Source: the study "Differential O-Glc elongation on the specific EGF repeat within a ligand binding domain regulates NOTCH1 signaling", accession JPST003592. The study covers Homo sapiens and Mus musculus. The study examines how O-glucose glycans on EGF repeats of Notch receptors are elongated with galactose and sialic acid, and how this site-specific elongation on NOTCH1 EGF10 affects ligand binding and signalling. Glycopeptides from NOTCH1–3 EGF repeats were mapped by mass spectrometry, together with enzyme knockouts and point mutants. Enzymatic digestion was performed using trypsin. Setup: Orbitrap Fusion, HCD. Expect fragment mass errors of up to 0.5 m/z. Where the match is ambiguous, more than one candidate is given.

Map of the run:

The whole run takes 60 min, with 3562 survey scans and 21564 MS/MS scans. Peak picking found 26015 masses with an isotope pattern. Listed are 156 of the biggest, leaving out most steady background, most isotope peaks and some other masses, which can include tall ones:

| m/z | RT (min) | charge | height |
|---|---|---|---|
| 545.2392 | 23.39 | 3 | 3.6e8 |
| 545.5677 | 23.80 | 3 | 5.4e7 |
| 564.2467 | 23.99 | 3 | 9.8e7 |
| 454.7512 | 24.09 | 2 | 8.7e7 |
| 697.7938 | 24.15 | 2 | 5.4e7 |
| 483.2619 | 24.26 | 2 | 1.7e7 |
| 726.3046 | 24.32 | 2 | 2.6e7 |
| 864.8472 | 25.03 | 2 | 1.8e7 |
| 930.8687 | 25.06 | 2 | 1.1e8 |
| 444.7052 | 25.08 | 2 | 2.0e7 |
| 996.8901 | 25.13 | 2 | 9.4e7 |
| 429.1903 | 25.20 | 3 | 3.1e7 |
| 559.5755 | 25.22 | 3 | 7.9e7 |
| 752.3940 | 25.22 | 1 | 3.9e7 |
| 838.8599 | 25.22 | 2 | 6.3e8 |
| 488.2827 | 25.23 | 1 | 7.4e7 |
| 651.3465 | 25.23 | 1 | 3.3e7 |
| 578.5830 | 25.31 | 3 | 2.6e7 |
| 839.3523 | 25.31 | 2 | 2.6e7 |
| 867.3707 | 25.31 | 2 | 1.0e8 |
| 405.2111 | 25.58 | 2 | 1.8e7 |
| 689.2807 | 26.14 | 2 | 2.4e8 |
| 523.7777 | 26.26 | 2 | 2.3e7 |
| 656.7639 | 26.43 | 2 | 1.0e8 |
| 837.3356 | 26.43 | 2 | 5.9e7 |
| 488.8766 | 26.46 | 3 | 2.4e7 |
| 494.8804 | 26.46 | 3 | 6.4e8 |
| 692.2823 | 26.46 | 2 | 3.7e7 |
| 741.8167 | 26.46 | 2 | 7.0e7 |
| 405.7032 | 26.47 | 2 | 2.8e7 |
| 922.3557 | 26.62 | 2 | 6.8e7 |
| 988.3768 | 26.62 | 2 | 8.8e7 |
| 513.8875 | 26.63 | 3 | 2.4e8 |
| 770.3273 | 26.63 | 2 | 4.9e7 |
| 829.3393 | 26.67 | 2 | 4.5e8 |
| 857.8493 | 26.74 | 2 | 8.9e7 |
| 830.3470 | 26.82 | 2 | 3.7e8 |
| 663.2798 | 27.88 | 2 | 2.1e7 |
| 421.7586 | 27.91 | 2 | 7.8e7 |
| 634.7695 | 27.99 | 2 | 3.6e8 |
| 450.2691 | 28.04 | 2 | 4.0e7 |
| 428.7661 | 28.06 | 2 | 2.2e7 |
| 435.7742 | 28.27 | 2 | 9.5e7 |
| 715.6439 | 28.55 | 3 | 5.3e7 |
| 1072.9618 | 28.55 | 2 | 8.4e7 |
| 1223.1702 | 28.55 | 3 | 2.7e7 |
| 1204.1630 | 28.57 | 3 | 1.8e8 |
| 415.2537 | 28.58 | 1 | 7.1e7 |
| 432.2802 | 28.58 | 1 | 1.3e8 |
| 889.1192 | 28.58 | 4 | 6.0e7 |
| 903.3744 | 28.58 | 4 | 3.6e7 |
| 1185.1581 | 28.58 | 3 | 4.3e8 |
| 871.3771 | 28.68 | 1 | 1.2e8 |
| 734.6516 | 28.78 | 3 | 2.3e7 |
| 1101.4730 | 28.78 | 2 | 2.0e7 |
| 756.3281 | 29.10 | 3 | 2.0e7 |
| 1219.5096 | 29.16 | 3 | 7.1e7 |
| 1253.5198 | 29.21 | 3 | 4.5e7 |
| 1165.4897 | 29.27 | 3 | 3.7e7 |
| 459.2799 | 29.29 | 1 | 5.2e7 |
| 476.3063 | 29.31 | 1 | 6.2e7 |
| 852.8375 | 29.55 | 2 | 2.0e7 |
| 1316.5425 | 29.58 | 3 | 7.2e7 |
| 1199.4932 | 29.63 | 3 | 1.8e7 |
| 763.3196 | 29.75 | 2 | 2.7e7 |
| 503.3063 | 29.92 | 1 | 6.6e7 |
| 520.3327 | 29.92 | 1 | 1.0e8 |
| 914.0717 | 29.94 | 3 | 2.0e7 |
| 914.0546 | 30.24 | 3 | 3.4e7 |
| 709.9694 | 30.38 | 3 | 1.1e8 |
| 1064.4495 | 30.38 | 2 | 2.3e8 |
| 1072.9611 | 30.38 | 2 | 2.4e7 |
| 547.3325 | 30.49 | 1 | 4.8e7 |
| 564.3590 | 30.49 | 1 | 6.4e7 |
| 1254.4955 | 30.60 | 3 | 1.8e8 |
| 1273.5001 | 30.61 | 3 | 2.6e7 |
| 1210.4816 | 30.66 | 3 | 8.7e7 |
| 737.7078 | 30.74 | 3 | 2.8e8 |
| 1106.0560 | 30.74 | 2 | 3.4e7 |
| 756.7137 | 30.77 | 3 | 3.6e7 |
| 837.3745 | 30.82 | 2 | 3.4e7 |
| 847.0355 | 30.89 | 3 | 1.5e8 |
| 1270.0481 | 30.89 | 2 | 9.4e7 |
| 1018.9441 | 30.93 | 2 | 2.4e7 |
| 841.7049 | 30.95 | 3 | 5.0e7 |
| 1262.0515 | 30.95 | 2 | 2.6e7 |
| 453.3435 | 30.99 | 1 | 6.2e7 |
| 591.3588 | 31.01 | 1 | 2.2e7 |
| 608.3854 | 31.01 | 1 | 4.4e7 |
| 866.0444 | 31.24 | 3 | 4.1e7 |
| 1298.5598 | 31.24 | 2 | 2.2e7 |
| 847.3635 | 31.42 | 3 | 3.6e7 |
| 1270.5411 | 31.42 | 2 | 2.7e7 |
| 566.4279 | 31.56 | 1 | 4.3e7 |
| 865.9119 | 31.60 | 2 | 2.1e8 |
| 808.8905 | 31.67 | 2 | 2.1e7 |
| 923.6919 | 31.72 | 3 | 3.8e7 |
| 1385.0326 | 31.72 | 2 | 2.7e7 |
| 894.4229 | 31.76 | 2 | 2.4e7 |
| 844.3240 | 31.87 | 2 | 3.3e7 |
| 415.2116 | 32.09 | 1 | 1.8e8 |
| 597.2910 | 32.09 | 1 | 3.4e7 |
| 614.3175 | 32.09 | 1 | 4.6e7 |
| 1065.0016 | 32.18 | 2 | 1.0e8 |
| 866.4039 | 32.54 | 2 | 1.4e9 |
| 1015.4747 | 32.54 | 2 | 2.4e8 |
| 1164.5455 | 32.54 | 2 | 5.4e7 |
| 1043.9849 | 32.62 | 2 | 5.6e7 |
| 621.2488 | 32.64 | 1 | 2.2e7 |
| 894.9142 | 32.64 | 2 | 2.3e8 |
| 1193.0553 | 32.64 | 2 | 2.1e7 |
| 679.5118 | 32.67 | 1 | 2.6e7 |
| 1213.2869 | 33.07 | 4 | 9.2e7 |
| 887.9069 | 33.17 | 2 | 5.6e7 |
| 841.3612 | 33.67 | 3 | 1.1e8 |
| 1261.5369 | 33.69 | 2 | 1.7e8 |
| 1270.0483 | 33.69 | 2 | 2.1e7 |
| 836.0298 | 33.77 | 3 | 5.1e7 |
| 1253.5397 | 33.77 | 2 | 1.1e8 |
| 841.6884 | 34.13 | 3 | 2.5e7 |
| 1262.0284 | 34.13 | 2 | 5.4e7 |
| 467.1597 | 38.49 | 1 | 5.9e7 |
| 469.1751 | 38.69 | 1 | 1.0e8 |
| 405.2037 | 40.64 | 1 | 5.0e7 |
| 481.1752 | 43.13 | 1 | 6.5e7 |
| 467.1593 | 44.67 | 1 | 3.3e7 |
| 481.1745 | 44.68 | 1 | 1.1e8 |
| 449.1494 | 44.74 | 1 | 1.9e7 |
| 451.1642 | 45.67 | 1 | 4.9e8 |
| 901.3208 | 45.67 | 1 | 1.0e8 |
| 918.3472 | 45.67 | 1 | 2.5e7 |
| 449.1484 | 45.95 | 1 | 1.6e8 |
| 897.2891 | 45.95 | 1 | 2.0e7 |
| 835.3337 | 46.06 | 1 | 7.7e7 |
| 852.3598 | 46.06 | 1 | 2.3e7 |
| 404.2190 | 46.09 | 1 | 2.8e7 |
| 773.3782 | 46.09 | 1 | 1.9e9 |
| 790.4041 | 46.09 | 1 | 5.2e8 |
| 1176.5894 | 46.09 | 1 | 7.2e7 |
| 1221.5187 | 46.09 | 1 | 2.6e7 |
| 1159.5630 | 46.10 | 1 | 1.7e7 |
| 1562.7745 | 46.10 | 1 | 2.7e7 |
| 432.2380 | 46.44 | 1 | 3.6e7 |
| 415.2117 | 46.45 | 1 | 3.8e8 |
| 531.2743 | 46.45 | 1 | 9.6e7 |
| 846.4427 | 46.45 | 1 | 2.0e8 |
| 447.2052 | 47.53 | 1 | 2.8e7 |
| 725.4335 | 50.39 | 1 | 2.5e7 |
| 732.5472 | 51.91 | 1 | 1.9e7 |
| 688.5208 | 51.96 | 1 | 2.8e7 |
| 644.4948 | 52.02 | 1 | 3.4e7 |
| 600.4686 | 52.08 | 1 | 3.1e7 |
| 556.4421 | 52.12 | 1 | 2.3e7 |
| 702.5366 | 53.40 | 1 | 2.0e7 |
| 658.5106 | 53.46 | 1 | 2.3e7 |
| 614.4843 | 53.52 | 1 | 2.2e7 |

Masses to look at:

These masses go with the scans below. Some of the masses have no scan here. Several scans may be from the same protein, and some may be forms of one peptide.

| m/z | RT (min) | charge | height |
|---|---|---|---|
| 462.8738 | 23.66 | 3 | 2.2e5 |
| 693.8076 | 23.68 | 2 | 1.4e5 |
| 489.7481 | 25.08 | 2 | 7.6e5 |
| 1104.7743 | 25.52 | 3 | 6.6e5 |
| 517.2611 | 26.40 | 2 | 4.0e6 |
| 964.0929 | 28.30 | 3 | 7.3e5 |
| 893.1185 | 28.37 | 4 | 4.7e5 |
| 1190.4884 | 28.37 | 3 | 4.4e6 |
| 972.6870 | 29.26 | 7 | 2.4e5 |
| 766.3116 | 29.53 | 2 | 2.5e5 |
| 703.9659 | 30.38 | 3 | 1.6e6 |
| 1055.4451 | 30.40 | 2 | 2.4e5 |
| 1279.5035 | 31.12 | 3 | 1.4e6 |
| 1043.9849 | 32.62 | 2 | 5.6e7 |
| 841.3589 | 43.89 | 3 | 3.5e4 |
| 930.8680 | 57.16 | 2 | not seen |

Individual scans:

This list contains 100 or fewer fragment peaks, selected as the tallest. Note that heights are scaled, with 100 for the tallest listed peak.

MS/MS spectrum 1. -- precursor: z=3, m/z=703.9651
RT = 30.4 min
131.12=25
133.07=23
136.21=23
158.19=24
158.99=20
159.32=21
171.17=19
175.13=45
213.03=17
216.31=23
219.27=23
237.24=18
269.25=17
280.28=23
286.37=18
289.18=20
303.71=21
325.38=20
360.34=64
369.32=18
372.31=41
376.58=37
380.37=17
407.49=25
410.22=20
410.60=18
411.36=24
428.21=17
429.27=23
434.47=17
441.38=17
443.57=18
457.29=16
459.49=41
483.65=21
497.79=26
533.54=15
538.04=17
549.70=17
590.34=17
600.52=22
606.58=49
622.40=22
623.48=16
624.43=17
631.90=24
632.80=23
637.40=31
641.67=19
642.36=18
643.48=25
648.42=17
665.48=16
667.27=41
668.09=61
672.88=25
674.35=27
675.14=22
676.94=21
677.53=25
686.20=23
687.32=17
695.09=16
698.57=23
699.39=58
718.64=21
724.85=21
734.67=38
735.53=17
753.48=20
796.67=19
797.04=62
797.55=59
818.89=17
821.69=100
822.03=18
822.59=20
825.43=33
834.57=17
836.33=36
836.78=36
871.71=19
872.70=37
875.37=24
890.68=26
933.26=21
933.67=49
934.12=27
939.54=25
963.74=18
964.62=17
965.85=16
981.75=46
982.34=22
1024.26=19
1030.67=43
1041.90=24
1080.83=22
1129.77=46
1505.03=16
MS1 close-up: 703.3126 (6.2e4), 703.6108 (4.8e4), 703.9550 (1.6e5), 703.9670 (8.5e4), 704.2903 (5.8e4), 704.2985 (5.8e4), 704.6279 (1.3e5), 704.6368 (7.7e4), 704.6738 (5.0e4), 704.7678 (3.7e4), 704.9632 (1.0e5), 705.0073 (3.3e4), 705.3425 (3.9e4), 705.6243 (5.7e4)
Fragment matches: 933.67 = y(19)++ | 606.58 = y(5) | 175.13 = y(3)++ | 982.34 = b(20)++ | 303.71 = y(5)++ | 718.64 = y(13)++ | 538.04 = b(12)++
Putative peptide: DEAGSSGAGDNLADEDTRDSK (highly likely, 90%)
From: Protein FAM83H (Fam83h, Q148V8, Mus musculus)

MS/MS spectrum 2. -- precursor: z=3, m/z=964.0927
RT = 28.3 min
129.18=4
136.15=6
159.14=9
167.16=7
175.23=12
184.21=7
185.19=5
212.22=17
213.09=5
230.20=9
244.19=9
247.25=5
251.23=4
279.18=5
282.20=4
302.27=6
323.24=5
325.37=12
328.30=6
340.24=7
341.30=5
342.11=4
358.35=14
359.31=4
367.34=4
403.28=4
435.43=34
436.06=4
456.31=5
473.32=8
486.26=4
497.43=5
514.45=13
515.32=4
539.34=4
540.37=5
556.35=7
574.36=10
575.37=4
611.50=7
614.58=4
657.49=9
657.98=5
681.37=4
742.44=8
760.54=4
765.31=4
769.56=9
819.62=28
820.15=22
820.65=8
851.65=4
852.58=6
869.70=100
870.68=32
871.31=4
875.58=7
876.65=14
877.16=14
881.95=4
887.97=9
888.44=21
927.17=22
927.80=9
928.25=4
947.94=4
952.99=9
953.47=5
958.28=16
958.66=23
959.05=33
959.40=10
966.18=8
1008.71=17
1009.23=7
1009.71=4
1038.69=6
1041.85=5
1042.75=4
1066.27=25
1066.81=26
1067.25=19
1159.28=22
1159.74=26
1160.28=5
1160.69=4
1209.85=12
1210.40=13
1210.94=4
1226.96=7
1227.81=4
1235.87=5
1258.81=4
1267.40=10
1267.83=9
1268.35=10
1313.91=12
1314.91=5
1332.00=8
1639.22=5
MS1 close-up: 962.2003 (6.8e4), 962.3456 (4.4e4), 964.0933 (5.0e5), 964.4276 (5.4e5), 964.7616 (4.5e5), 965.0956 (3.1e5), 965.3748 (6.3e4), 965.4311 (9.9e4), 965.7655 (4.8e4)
Fragment matches: 869.70 = y(8) | 435.43 = y(8)++ | 870.68 = y(8) isotope | 819.62 = y(16)++ | 1066.27 = y(20)++ | 1159.28 = y(21)++ | 927.17 = y(18)++ | 212.22 = b(2)-H2O | 1008.71 = y(19)++ | 958.28 = prec-H2O+++ | 358.35 = b(3) | 876.65 = y(17)++ | 514.45 = y(4) | 175.23 = y(1) | 1313.91 = y(13) | 1209.85 = y(22)++ | 1267.40 = y(23)++ | 574.36 = b(5) | 159.14 = immonium W | 887.97 = y(24)+++ | 657.49 = y(13)++ | 230.20 = b(2) | 473.32 = b(4) | 742.44 = b(6)-H2O | 556.35 = b(5)-H2O | 340.24 = b(3)-H2O | 1226.96 = y(12) | 611.50 = y(5)-NH3 | 875.58 = b(7) | 1038.69 = b(8) | 136.15 = immonium Y | 456.31 = b(4)-NH3 | 1041.85 = y(10) | 497.43 = y(4)-NH3 | 1314.91 = y(13) isotope | 1227.81 = y(12) isotope | 359.31 = b(3) isotope | 515.32 = y(4) isotope | 760.54 = b(6) | 1042.75 = y(10) isotope | 575.37 = b(5) isotope | 851.65 = y(8)-H2O
Putative peptide: NDQDTWDYTNPNLSGQGDPGSNPNKR (almost certain, 99%)
From: Heterogeneous nuclear ribonucleoprotein L (HNRNPL, P14866, Homo sapiens)

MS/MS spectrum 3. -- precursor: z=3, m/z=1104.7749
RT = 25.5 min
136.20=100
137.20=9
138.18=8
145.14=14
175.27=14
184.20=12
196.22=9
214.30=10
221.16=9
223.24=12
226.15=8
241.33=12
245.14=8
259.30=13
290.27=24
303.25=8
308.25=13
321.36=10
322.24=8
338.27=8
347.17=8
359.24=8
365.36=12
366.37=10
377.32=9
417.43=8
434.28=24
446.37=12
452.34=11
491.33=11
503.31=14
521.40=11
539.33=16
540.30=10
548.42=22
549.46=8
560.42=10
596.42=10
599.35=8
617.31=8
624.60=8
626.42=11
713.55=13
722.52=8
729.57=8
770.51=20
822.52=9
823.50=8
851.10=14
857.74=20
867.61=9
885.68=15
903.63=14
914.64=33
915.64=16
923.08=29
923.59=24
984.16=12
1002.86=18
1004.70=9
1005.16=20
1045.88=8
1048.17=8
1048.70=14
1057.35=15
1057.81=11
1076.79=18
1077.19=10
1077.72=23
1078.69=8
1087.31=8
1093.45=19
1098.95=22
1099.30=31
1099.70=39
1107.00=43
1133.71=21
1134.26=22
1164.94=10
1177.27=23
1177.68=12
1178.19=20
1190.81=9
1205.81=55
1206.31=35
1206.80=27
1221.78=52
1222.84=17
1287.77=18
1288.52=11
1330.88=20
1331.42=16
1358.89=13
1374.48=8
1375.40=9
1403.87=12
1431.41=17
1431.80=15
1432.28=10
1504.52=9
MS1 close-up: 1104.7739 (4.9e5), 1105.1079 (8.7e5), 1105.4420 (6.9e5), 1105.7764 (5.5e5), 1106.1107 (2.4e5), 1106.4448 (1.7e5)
Fragment matches: 136.20 = immonium Y | 1205.81 = y(29)++ | 1221.78 = y(13) | 914.64 = y(10) | 923.08 = y(22)++ | 1177.27 = y(28)++ | 1077.72 = y(11) | 1098.95 = prec-H2O+++ | 548.42 = b(7)-H2O | 1133.71 = y(27)++ or a(14) | 857.74 = y(9) | 1330.88 = y(31)++ | 770.51 = y(8) | 1076.79 = y(25)++ | 1431.41 = y(34)++ or b(35)++ | 1222.84 = y(13) isotope | 915.64 = y(10) isotope | 539.33 = y(5) or y(11)++ | 903.63 = b(10) | 175.27 = y(1) | 851.10 = y(20)++ | 713.55 = y(7) | 308.25 = b(3) | 1358.89 = y(14) | 365.36 = b(4) | 626.42 = y(6) | 452.34 = y(4) or b(5) | 321.36 = y(2)-NH3 | 1004.70 = y(23)++ | 822.52 = y(19)++ | 549.46 = b(7)-H2O isotope | 1048.17 = y(24)++ | 722.52 = b(9)-H2O | 1374.48 = y(32)++ | 1078.69 = y(11) isotope | 338.27 = y(2)
Putative peptide: GSYGSGGSSYGSGGGSYGSGGGGGGHGSYGSGSSSGGYR (almost certain, 99%)
From: Keratin, type II cytoskeletal 1 (KRT1, P04264, Homo sapiens) (or a close relative)

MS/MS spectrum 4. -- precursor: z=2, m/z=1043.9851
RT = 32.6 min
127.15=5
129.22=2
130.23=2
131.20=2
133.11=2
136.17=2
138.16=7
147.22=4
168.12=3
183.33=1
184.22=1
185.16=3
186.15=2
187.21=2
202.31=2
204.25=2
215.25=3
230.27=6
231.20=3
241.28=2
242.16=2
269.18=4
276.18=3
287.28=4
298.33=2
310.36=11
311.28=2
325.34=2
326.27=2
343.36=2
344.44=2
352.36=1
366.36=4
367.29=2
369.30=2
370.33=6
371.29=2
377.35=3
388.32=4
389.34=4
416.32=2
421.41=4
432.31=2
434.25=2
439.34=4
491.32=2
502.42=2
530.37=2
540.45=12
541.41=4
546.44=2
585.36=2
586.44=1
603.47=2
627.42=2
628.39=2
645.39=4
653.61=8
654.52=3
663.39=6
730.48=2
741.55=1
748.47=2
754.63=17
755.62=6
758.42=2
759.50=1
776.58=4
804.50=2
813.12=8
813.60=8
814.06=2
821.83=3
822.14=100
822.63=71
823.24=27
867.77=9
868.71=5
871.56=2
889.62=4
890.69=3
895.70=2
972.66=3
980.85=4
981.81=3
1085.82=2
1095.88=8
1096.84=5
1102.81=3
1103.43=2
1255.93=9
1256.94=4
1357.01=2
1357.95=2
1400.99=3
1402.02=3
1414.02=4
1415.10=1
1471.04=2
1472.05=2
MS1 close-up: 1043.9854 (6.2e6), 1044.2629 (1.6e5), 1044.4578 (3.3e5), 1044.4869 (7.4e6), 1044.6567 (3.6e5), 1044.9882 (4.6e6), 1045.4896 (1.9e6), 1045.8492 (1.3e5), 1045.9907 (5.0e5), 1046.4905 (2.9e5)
Fragment matches: -
Putative peptide: no peptide assigned

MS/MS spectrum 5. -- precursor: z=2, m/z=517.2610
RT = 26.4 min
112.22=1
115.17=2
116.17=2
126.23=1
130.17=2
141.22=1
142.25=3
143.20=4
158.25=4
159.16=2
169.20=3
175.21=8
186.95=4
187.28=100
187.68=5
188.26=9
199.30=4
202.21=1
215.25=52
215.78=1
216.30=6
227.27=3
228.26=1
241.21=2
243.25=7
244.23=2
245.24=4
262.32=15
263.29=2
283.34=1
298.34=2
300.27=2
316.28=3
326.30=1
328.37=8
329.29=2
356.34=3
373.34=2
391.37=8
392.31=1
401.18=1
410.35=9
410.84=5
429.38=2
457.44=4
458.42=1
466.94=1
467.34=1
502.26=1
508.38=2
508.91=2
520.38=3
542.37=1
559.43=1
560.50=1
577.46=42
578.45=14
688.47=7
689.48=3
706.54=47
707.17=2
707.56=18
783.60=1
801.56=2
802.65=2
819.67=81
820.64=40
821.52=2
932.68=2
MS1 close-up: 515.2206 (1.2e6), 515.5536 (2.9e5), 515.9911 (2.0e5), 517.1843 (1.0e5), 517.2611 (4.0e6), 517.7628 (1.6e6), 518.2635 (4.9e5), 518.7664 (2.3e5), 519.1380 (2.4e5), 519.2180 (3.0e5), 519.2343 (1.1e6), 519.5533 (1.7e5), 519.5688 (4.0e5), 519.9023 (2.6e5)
Fragment matches: 187.28 = a(2) | 819.67 = y(7) | 215.25 = b(2) | 706.54 = y(6) | 577.46 = y(5) | 820.64 = y(7) isotope | 262.32 = y(2) | 578.45 = y(5) isotope | 410.35 = y(7)++ | 391.37 = y(3) | 175.21 = y(1) | 328.37 = b(3) | 688.47 = y(6)-H2O | 457.44 = b(4) | 245.24 = y(2)-NH3 | 158.25 = y(1)-NH3 | 520.38 = y(4) | 508.38 = prec-H2O++ | 458.42 = b(4) isotope | 392.31 = y(3) isotope
Putative peptide: TLLEGEESR (almost certain, 99%)
From: Keratin, type II cytoskeletal 1 (KRT1, P04264, Homo sapiens) (or a close relative)

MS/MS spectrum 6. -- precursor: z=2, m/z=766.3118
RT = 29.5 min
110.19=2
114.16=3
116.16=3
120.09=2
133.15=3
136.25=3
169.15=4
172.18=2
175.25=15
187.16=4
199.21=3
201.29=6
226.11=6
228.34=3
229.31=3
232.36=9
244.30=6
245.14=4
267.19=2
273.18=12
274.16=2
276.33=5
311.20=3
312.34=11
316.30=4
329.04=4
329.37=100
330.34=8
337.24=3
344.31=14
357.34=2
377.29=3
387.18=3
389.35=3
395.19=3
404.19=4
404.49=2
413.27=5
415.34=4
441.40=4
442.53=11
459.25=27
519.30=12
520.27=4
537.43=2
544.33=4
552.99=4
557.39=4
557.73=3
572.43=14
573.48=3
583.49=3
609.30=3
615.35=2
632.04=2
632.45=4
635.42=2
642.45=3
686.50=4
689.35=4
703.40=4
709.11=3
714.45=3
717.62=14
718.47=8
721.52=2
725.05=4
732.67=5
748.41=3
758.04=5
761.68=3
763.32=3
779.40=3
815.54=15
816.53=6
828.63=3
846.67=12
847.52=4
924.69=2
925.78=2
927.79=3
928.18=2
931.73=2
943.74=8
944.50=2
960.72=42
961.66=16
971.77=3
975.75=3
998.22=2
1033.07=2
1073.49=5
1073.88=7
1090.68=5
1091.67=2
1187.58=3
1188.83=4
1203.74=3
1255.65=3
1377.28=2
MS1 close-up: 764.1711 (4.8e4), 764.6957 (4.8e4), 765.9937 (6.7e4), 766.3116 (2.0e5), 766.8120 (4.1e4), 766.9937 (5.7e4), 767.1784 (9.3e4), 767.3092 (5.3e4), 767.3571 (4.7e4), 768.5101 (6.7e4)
Fragment matches: 329.37 = y(3) | 960.72 = y(8) | 459.25 = b(4) | 961.66 = y(8) isotope | 815.54 = b(7) | 175.25 = y(1) | 717.62 = y(6) | 572.43 = b(5) | 344.31 = b(3) | 273.18 = b(2) | 846.67 = y(7) | 312.34 = y(3)-NH3 | 442.53 = y(4) | 232.36 = y(2) | 943.74 = y(8)-NH3 | 718.47 = y(6) isotope | 816.53 = b(7) isotope | 1090.68 = b(9) | 847.52 = y(7) isotope | 544.33 = a(5) | 1188.83 = y(10) | 686.50 = b(6) | 441.40 = b(4)-H2O | 557.39 = y(5) | 316.30 = a(3) | 116.16 = a(1) | 1203.74 = b(10) | 828.63 = y(7)-H2O | 573.48 = b(5) isotope | 1091.67 = b(9) isotope
Putative peptide: C[Pyro-carbamidomethyl]EADINEC[Carbamidomethyl]DIPGR (more likely than not, 75%)
From: Neurogenic locus notch homolog protein 2 (Notch2, O35516, Mus musculus), if the peptide is right

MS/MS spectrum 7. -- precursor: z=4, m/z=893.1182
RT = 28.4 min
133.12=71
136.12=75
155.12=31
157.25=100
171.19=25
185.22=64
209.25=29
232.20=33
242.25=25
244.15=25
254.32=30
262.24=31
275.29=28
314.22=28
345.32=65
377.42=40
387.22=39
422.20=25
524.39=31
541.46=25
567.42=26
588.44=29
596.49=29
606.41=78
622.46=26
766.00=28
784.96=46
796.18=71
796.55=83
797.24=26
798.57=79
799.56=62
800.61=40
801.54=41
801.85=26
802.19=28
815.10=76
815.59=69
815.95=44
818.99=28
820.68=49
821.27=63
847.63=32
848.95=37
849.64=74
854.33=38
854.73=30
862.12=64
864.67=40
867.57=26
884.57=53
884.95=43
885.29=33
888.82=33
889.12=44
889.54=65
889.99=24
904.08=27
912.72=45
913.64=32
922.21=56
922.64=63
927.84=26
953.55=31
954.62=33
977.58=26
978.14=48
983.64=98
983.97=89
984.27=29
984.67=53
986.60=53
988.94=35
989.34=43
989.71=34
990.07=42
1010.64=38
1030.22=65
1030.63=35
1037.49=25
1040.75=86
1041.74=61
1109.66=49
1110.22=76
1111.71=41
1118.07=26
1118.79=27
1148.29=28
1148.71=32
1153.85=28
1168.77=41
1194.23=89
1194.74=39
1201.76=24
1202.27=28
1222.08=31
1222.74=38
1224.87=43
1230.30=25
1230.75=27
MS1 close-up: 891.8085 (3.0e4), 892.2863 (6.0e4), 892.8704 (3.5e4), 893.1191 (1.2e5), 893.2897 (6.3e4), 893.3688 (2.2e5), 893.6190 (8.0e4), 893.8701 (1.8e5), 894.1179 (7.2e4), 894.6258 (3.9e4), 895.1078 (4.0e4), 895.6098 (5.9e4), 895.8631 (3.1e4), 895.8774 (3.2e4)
Fragment matches: 157.25 = a(2) | 983.64 = y(9) | 1040.75 = y(10) | 798.57 = y(7) | 606.41 = b(5) | 136.12 = immonium Y | 345.32 = b(3) | 185.22 = b(2) | 1041.74 = y(10) isotope | 1111.71 = b(10) | 1010.64 = b(9) | 888.82 = prec-H2O++++ | 847.63 = b(16)-H2O++ or b(8) | 588.44 = b(5)-H2O | 275.29 = y(3) | 927.84 = y(26)+++ | 1037.49 = y(19)++ | 1230.30 = y(23)++ | 541.46 = y(5) | 1201.76 = y(22)++
Putative peptide: AIC[Carbamidomethyl]TC[Carbamidomethyl]PSGYTGPAC[Carbamidomethyl]SQDVDEC[Carbamidomethyl]SLGANPC[Carbamidomethyl]EHAGK (almost certain, 99%)
From: Neurogenic locus notch homolog protein 1 (NOTCH1, P46531, Homo sapiens)

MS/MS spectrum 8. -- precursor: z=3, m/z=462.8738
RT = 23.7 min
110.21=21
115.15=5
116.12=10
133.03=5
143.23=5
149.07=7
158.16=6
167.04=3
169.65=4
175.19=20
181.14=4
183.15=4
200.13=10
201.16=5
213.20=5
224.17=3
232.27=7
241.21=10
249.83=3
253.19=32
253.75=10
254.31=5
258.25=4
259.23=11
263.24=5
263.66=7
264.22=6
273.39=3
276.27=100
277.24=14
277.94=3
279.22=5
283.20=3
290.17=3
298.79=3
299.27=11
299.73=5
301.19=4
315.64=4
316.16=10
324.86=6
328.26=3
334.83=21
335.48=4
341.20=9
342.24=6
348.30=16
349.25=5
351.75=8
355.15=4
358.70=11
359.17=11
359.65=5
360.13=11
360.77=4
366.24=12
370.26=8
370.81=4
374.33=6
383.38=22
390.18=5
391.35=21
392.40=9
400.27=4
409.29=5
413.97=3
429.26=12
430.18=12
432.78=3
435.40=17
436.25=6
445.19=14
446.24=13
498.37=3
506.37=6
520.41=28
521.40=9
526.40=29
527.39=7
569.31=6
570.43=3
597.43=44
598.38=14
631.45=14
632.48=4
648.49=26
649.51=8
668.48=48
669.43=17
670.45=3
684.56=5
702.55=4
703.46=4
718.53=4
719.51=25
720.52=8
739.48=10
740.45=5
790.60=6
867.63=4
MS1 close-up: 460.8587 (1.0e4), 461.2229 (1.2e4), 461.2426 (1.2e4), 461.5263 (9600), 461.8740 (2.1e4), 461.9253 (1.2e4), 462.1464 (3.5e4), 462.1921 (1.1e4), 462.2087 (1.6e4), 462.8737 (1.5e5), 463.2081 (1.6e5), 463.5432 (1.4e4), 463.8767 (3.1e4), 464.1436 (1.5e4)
Fragment matches: 276.27 = y(2) | 668.48 = b(6) | 597.43 = b(5) | 253.19 = b(2) | 526.40 = b(4) | 520.41 = y(4) | 648.49 = y(5) | 719.51 = y(6) | 334.83 = b(6)++ | 110.21 = immonium H | 391.35 = y(3) | 175.19 = y(1) | 669.43 = b(6) isotope | 348.30 = b(3)-H2O | 598.38 = b(5) isotope | 631.45 = y(5)-NH3 | 366.24 = b(3) | 299.27 = b(5)++ | 739.48 = b(7) | 521.40 = y(4) isotope | 720.52 = y(6) isotope | 649.51 = y(5) isotope | 527.39 = b(4) isotope | 790.60 = y(7) | 740.45 = b(7) isotope | 632.48 = y(5)-NH3 isotope | 867.63 = b(8)
Putative peptide: HDLC[Carbamidomethyl]AAAQEN[Deamidated]TR (almost certain, 99%)
From: Stanniocalcin-2 (STC2, O76061, Homo sapiens)

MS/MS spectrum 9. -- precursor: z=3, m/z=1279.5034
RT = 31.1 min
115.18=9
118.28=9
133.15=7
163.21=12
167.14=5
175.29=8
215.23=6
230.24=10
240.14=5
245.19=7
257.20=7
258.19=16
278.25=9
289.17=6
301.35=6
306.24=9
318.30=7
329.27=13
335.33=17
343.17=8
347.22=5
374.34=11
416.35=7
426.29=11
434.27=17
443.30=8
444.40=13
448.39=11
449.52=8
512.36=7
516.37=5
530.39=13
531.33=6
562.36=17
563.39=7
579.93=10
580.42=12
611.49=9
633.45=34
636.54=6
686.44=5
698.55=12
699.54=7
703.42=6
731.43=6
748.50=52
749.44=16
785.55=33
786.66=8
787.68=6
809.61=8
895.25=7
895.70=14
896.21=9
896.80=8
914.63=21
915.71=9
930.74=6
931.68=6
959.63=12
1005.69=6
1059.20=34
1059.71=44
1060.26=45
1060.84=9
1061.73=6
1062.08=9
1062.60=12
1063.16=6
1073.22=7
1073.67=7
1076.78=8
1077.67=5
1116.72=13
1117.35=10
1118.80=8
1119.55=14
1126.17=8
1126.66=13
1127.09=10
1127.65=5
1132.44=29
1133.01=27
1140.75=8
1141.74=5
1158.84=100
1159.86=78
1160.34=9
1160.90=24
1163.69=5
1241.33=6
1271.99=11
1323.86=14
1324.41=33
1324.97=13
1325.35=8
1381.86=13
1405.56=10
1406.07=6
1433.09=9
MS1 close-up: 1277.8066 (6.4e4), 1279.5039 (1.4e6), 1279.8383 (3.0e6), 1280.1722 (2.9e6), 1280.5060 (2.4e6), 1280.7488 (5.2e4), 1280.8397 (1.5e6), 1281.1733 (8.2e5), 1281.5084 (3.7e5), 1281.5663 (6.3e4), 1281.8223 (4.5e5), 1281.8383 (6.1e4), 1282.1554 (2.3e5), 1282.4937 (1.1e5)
Fragment matches: 1059.20 = b(19)-H2O++ | 1132.44 = b(20)++ | 1119.55 = y(32)+++ | 611.49 = y(18)+++ | 318.30 = b(3) | 289.17 = y(3) | 516.37 = y(10)++
Putative peptide: AMDYSSSSEEVESSEEEEEEGDGEPSEGSRDTPGGR (about even, 60%)
From: Misshapen-like kinase 1 (Mink1, Q9JM52, Mus musculus), if the peptide is right

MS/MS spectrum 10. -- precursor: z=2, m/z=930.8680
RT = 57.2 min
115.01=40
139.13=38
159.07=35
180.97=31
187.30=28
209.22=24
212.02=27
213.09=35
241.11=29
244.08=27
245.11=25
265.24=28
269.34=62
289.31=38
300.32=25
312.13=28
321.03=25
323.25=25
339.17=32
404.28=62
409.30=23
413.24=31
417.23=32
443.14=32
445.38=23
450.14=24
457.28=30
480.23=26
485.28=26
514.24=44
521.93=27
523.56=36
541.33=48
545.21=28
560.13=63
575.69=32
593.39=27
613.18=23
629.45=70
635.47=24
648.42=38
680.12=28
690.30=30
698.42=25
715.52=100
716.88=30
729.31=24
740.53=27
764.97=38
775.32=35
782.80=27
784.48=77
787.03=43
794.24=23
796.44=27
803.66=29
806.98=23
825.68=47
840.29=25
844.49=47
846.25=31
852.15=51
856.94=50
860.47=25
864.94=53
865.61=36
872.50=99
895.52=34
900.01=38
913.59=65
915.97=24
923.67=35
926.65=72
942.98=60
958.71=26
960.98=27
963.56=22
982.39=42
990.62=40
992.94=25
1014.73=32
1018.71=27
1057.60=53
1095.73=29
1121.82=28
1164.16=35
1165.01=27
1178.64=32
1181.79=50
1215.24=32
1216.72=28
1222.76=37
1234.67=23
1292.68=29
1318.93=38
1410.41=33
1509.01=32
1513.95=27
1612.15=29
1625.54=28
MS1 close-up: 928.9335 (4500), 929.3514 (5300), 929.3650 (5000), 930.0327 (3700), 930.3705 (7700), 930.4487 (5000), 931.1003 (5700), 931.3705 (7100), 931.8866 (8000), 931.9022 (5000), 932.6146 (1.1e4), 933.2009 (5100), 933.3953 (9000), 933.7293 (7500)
Fragment matches: -
Putative peptide: no reliable match

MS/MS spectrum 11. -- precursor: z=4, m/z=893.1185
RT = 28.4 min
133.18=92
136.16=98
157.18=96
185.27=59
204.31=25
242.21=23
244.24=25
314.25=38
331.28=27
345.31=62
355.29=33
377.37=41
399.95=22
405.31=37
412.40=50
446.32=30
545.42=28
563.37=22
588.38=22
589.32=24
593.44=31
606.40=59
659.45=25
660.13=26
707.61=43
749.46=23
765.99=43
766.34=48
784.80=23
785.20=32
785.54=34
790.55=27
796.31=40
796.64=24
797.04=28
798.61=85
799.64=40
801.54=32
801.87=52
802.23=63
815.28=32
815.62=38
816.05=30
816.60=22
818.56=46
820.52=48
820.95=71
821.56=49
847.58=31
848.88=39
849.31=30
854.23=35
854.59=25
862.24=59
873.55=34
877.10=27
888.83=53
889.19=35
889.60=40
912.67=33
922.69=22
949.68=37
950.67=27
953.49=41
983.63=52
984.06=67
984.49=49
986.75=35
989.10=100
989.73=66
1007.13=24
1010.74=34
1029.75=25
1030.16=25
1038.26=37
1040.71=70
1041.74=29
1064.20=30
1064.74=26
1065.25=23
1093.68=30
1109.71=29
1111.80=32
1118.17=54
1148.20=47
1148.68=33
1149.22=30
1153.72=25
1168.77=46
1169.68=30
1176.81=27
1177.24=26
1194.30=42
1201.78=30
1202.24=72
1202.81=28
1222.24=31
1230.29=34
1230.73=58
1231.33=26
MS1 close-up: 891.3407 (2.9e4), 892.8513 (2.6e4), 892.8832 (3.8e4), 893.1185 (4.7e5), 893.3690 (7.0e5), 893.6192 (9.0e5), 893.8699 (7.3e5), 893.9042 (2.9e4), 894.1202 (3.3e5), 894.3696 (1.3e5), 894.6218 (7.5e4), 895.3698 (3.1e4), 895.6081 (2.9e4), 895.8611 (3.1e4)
The same precursor as scan 7 and at about the same time. The peaks in common include that scan's b(2), b(3), b(5), y(7), y(9), y(10), y(22)++ and y(23)++.
Fragment matches: 136.16 = immonium Y | 157.18 = a(2) | 798.61 = y(7) | 1040.71 = y(10) | 345.31 = b(3) | 185.27 = b(2) | 606.40 = b(5) | 888.83 = prec-H2O++++ | 983.63 = y(9) | 412.40 = y(4) | 799.64 = y(7) isotope | 1230.29 = y(23)++ | 912.67 = y(8) | 847.58 = b(8) or b(16)-H2O++ | 446.32 = b(4) | 1093.68 = b(10)-H2O | 1201.78 = y(22)++ | 1041.74 = y(10) isotope | 790.55 = b(7) | 204.31 = y(2) | 1153.72 = y(11) | 399.95 = y(7)++ | 588.38 = b(5)-H2O
Putative peptide: AIC[Carbamidomethyl]TC[Carbamidomethyl]PSGYTGPAC[Carbamidomethyl]SQDVDEC[Carbamidomethyl]SLGANPC[Carbamidomethyl]EHAGK (almost certain, 99%)
From: Neurogenic locus notch homolog protein 1 (NOTCH1, P46531, Homo sapiens)

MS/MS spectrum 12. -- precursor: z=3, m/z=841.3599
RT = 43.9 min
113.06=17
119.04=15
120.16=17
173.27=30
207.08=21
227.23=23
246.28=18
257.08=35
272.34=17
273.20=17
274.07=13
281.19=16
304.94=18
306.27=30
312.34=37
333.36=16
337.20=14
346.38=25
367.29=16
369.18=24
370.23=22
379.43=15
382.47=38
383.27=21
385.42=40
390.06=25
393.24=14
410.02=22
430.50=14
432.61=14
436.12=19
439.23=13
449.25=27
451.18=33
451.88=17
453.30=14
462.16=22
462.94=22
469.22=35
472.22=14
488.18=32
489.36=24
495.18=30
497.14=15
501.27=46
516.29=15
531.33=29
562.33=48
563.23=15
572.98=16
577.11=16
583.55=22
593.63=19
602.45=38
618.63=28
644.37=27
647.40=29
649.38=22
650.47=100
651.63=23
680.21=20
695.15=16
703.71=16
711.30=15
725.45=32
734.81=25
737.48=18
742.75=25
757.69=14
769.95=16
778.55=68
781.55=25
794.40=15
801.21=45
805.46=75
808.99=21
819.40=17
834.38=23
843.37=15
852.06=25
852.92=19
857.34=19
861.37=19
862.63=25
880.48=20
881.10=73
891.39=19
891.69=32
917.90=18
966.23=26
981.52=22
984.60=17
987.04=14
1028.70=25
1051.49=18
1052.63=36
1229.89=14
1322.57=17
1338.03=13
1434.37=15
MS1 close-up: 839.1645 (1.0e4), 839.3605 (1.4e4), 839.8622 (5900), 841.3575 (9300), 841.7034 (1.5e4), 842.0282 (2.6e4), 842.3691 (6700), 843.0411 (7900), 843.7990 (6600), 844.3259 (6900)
Fragment matches: 390.06 = y(3) | 808.99 = b(14)++ | 737.48 = b(7) | 120.16 = immonium F | 819.40 = y(6)
Putative peptide: C[Carbamidomethyl]PSSTGFHIQENEESHYESQR (highly likely, 90%)
From: Protocadherin-9 (PCDH9, Q9HC56, Homo sapiens)

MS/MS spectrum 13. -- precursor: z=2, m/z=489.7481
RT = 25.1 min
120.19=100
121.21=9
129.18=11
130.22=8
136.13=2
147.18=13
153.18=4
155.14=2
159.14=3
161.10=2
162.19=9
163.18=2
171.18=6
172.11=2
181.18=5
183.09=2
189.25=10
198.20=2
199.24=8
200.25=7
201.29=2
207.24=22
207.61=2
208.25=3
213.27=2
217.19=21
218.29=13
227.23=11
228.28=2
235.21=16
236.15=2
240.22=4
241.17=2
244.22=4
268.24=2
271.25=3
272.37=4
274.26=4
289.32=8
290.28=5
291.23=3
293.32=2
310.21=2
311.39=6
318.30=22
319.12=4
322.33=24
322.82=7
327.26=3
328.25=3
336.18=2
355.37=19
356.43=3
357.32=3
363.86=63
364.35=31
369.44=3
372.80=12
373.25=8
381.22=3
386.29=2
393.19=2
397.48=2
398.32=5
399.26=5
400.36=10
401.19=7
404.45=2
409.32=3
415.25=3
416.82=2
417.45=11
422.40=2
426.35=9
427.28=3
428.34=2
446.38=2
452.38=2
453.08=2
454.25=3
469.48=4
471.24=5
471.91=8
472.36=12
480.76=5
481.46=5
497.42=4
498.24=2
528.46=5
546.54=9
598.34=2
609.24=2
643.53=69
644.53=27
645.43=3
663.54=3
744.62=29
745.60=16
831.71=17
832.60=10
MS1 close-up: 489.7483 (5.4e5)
Fragment matches: 643.53 = y(6) | 363.86 = y(7)-H2O++ | 744.62 = y(7) | 644.53 = y(6) isotope | 322.33 = y(6)++ | 207.24 = a(2) | 318.30 = b(3)-H2O | 217.19 = b(2)-H2O | 831.71 = y(8) | 745.60 = y(7) isotope | 235.21 = b(2) | 147.18 = y(1) | 372.80 = y(7)++ | 129.18 = y(1)-H2O | 417.45 = y(4) | 400.36 = y(4)-NH3 | 546.54 = y(5) | 289.32 = y(3) | 528.46 = y(5)-H2O | 272.37 = y(3)-NH3
Putative peptide: FSTPEQAAK (almost certain, 99%)
From: Heterogeneous nuclear ribonucleoprotein L (HNRNPL, P14866, Homo sapiens)

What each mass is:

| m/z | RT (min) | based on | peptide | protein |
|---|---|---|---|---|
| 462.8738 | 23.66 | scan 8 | HDLC[Carbamidomethyl]AAAQEN[Deamidated]TR | STC2 |
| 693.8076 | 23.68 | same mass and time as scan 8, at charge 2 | HDLC[Carbamidomethyl]AAAQEN[Deamidated]TR | STC2 |
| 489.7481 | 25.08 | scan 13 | FSTPEQAAK | HNRNPL |
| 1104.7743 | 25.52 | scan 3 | GSYGSGGSSYGSGGGSYGSGGGGGGHGSYGSGSSSGGYR | KRT1 (or a close relative) |
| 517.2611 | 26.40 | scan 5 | TLLEGEESR | KRT1 (or a close relative) |
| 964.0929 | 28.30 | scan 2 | NDQDTWDYTNPNLSGQGDPGSNPNKR | HNRNPL |
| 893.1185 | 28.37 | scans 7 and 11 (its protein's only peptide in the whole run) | AIC[Carbamidomethyl]TC[Carbamidomethyl]PSGYTGPAC[Carbamidomethyl]SQDVDEC[Carbamidomethyl]SLGANPC[Carbamidomethyl]EHAGK | NOTCH1 (rests on one peptide) |
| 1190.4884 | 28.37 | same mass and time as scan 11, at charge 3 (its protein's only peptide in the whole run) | AIC[Carbamidomethyl]TC[Carbamidomethyl]PSGYTGPAC[Carbamidomethyl]SQDVDEC[Carbamidomethyl]SLGANPC[Carbamidomethyl]EHAGK | NOTCH1 (rests on one peptide) |
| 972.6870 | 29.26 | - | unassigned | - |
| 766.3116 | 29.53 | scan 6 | C[Pyro-carbamidomethyl]EADINEC[Carbamidomethyl]DIPGR (uncertain) | Notch2, if the peptide is right |
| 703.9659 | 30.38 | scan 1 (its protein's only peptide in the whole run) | DEAGSSGAGDNLADEDTRDSK | Fam83h (rests on one peptide) |
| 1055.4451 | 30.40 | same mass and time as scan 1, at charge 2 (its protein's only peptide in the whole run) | DEAGSSGAGDNLADEDTRDSK | Fam83h (rests on one peptide) |
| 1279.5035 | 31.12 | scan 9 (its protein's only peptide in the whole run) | AMDYSSSSEEVESSEEEEEEGDGEPSEGSRDTPGGR (uncertain) | Mink1, if the peptide is right (rests on one peptide) |
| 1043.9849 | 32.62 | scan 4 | unassigned | - |
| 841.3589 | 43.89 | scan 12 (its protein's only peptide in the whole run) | C[Carbamidomethyl]PSSTGFHIQENEESHYESQR | PCDH9 (rests on one peptide) |
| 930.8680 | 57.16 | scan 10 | unassigned | - |

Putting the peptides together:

- Scans 2 and 13: 2 peptides of Heterogeneous nuclear ribonucleoprotein L (HNRNPL, P14866, Homo sapiens). These scans cover residues 278-303 and 485-493 of its 589 residues.
- Scans 3 and 5: 2 peptides of Keratin, type II cytoskeletal 1 (KRT1, P04264, Homo sapiens). These scans cover residues 484-492 and 550-588 of its 644 residues.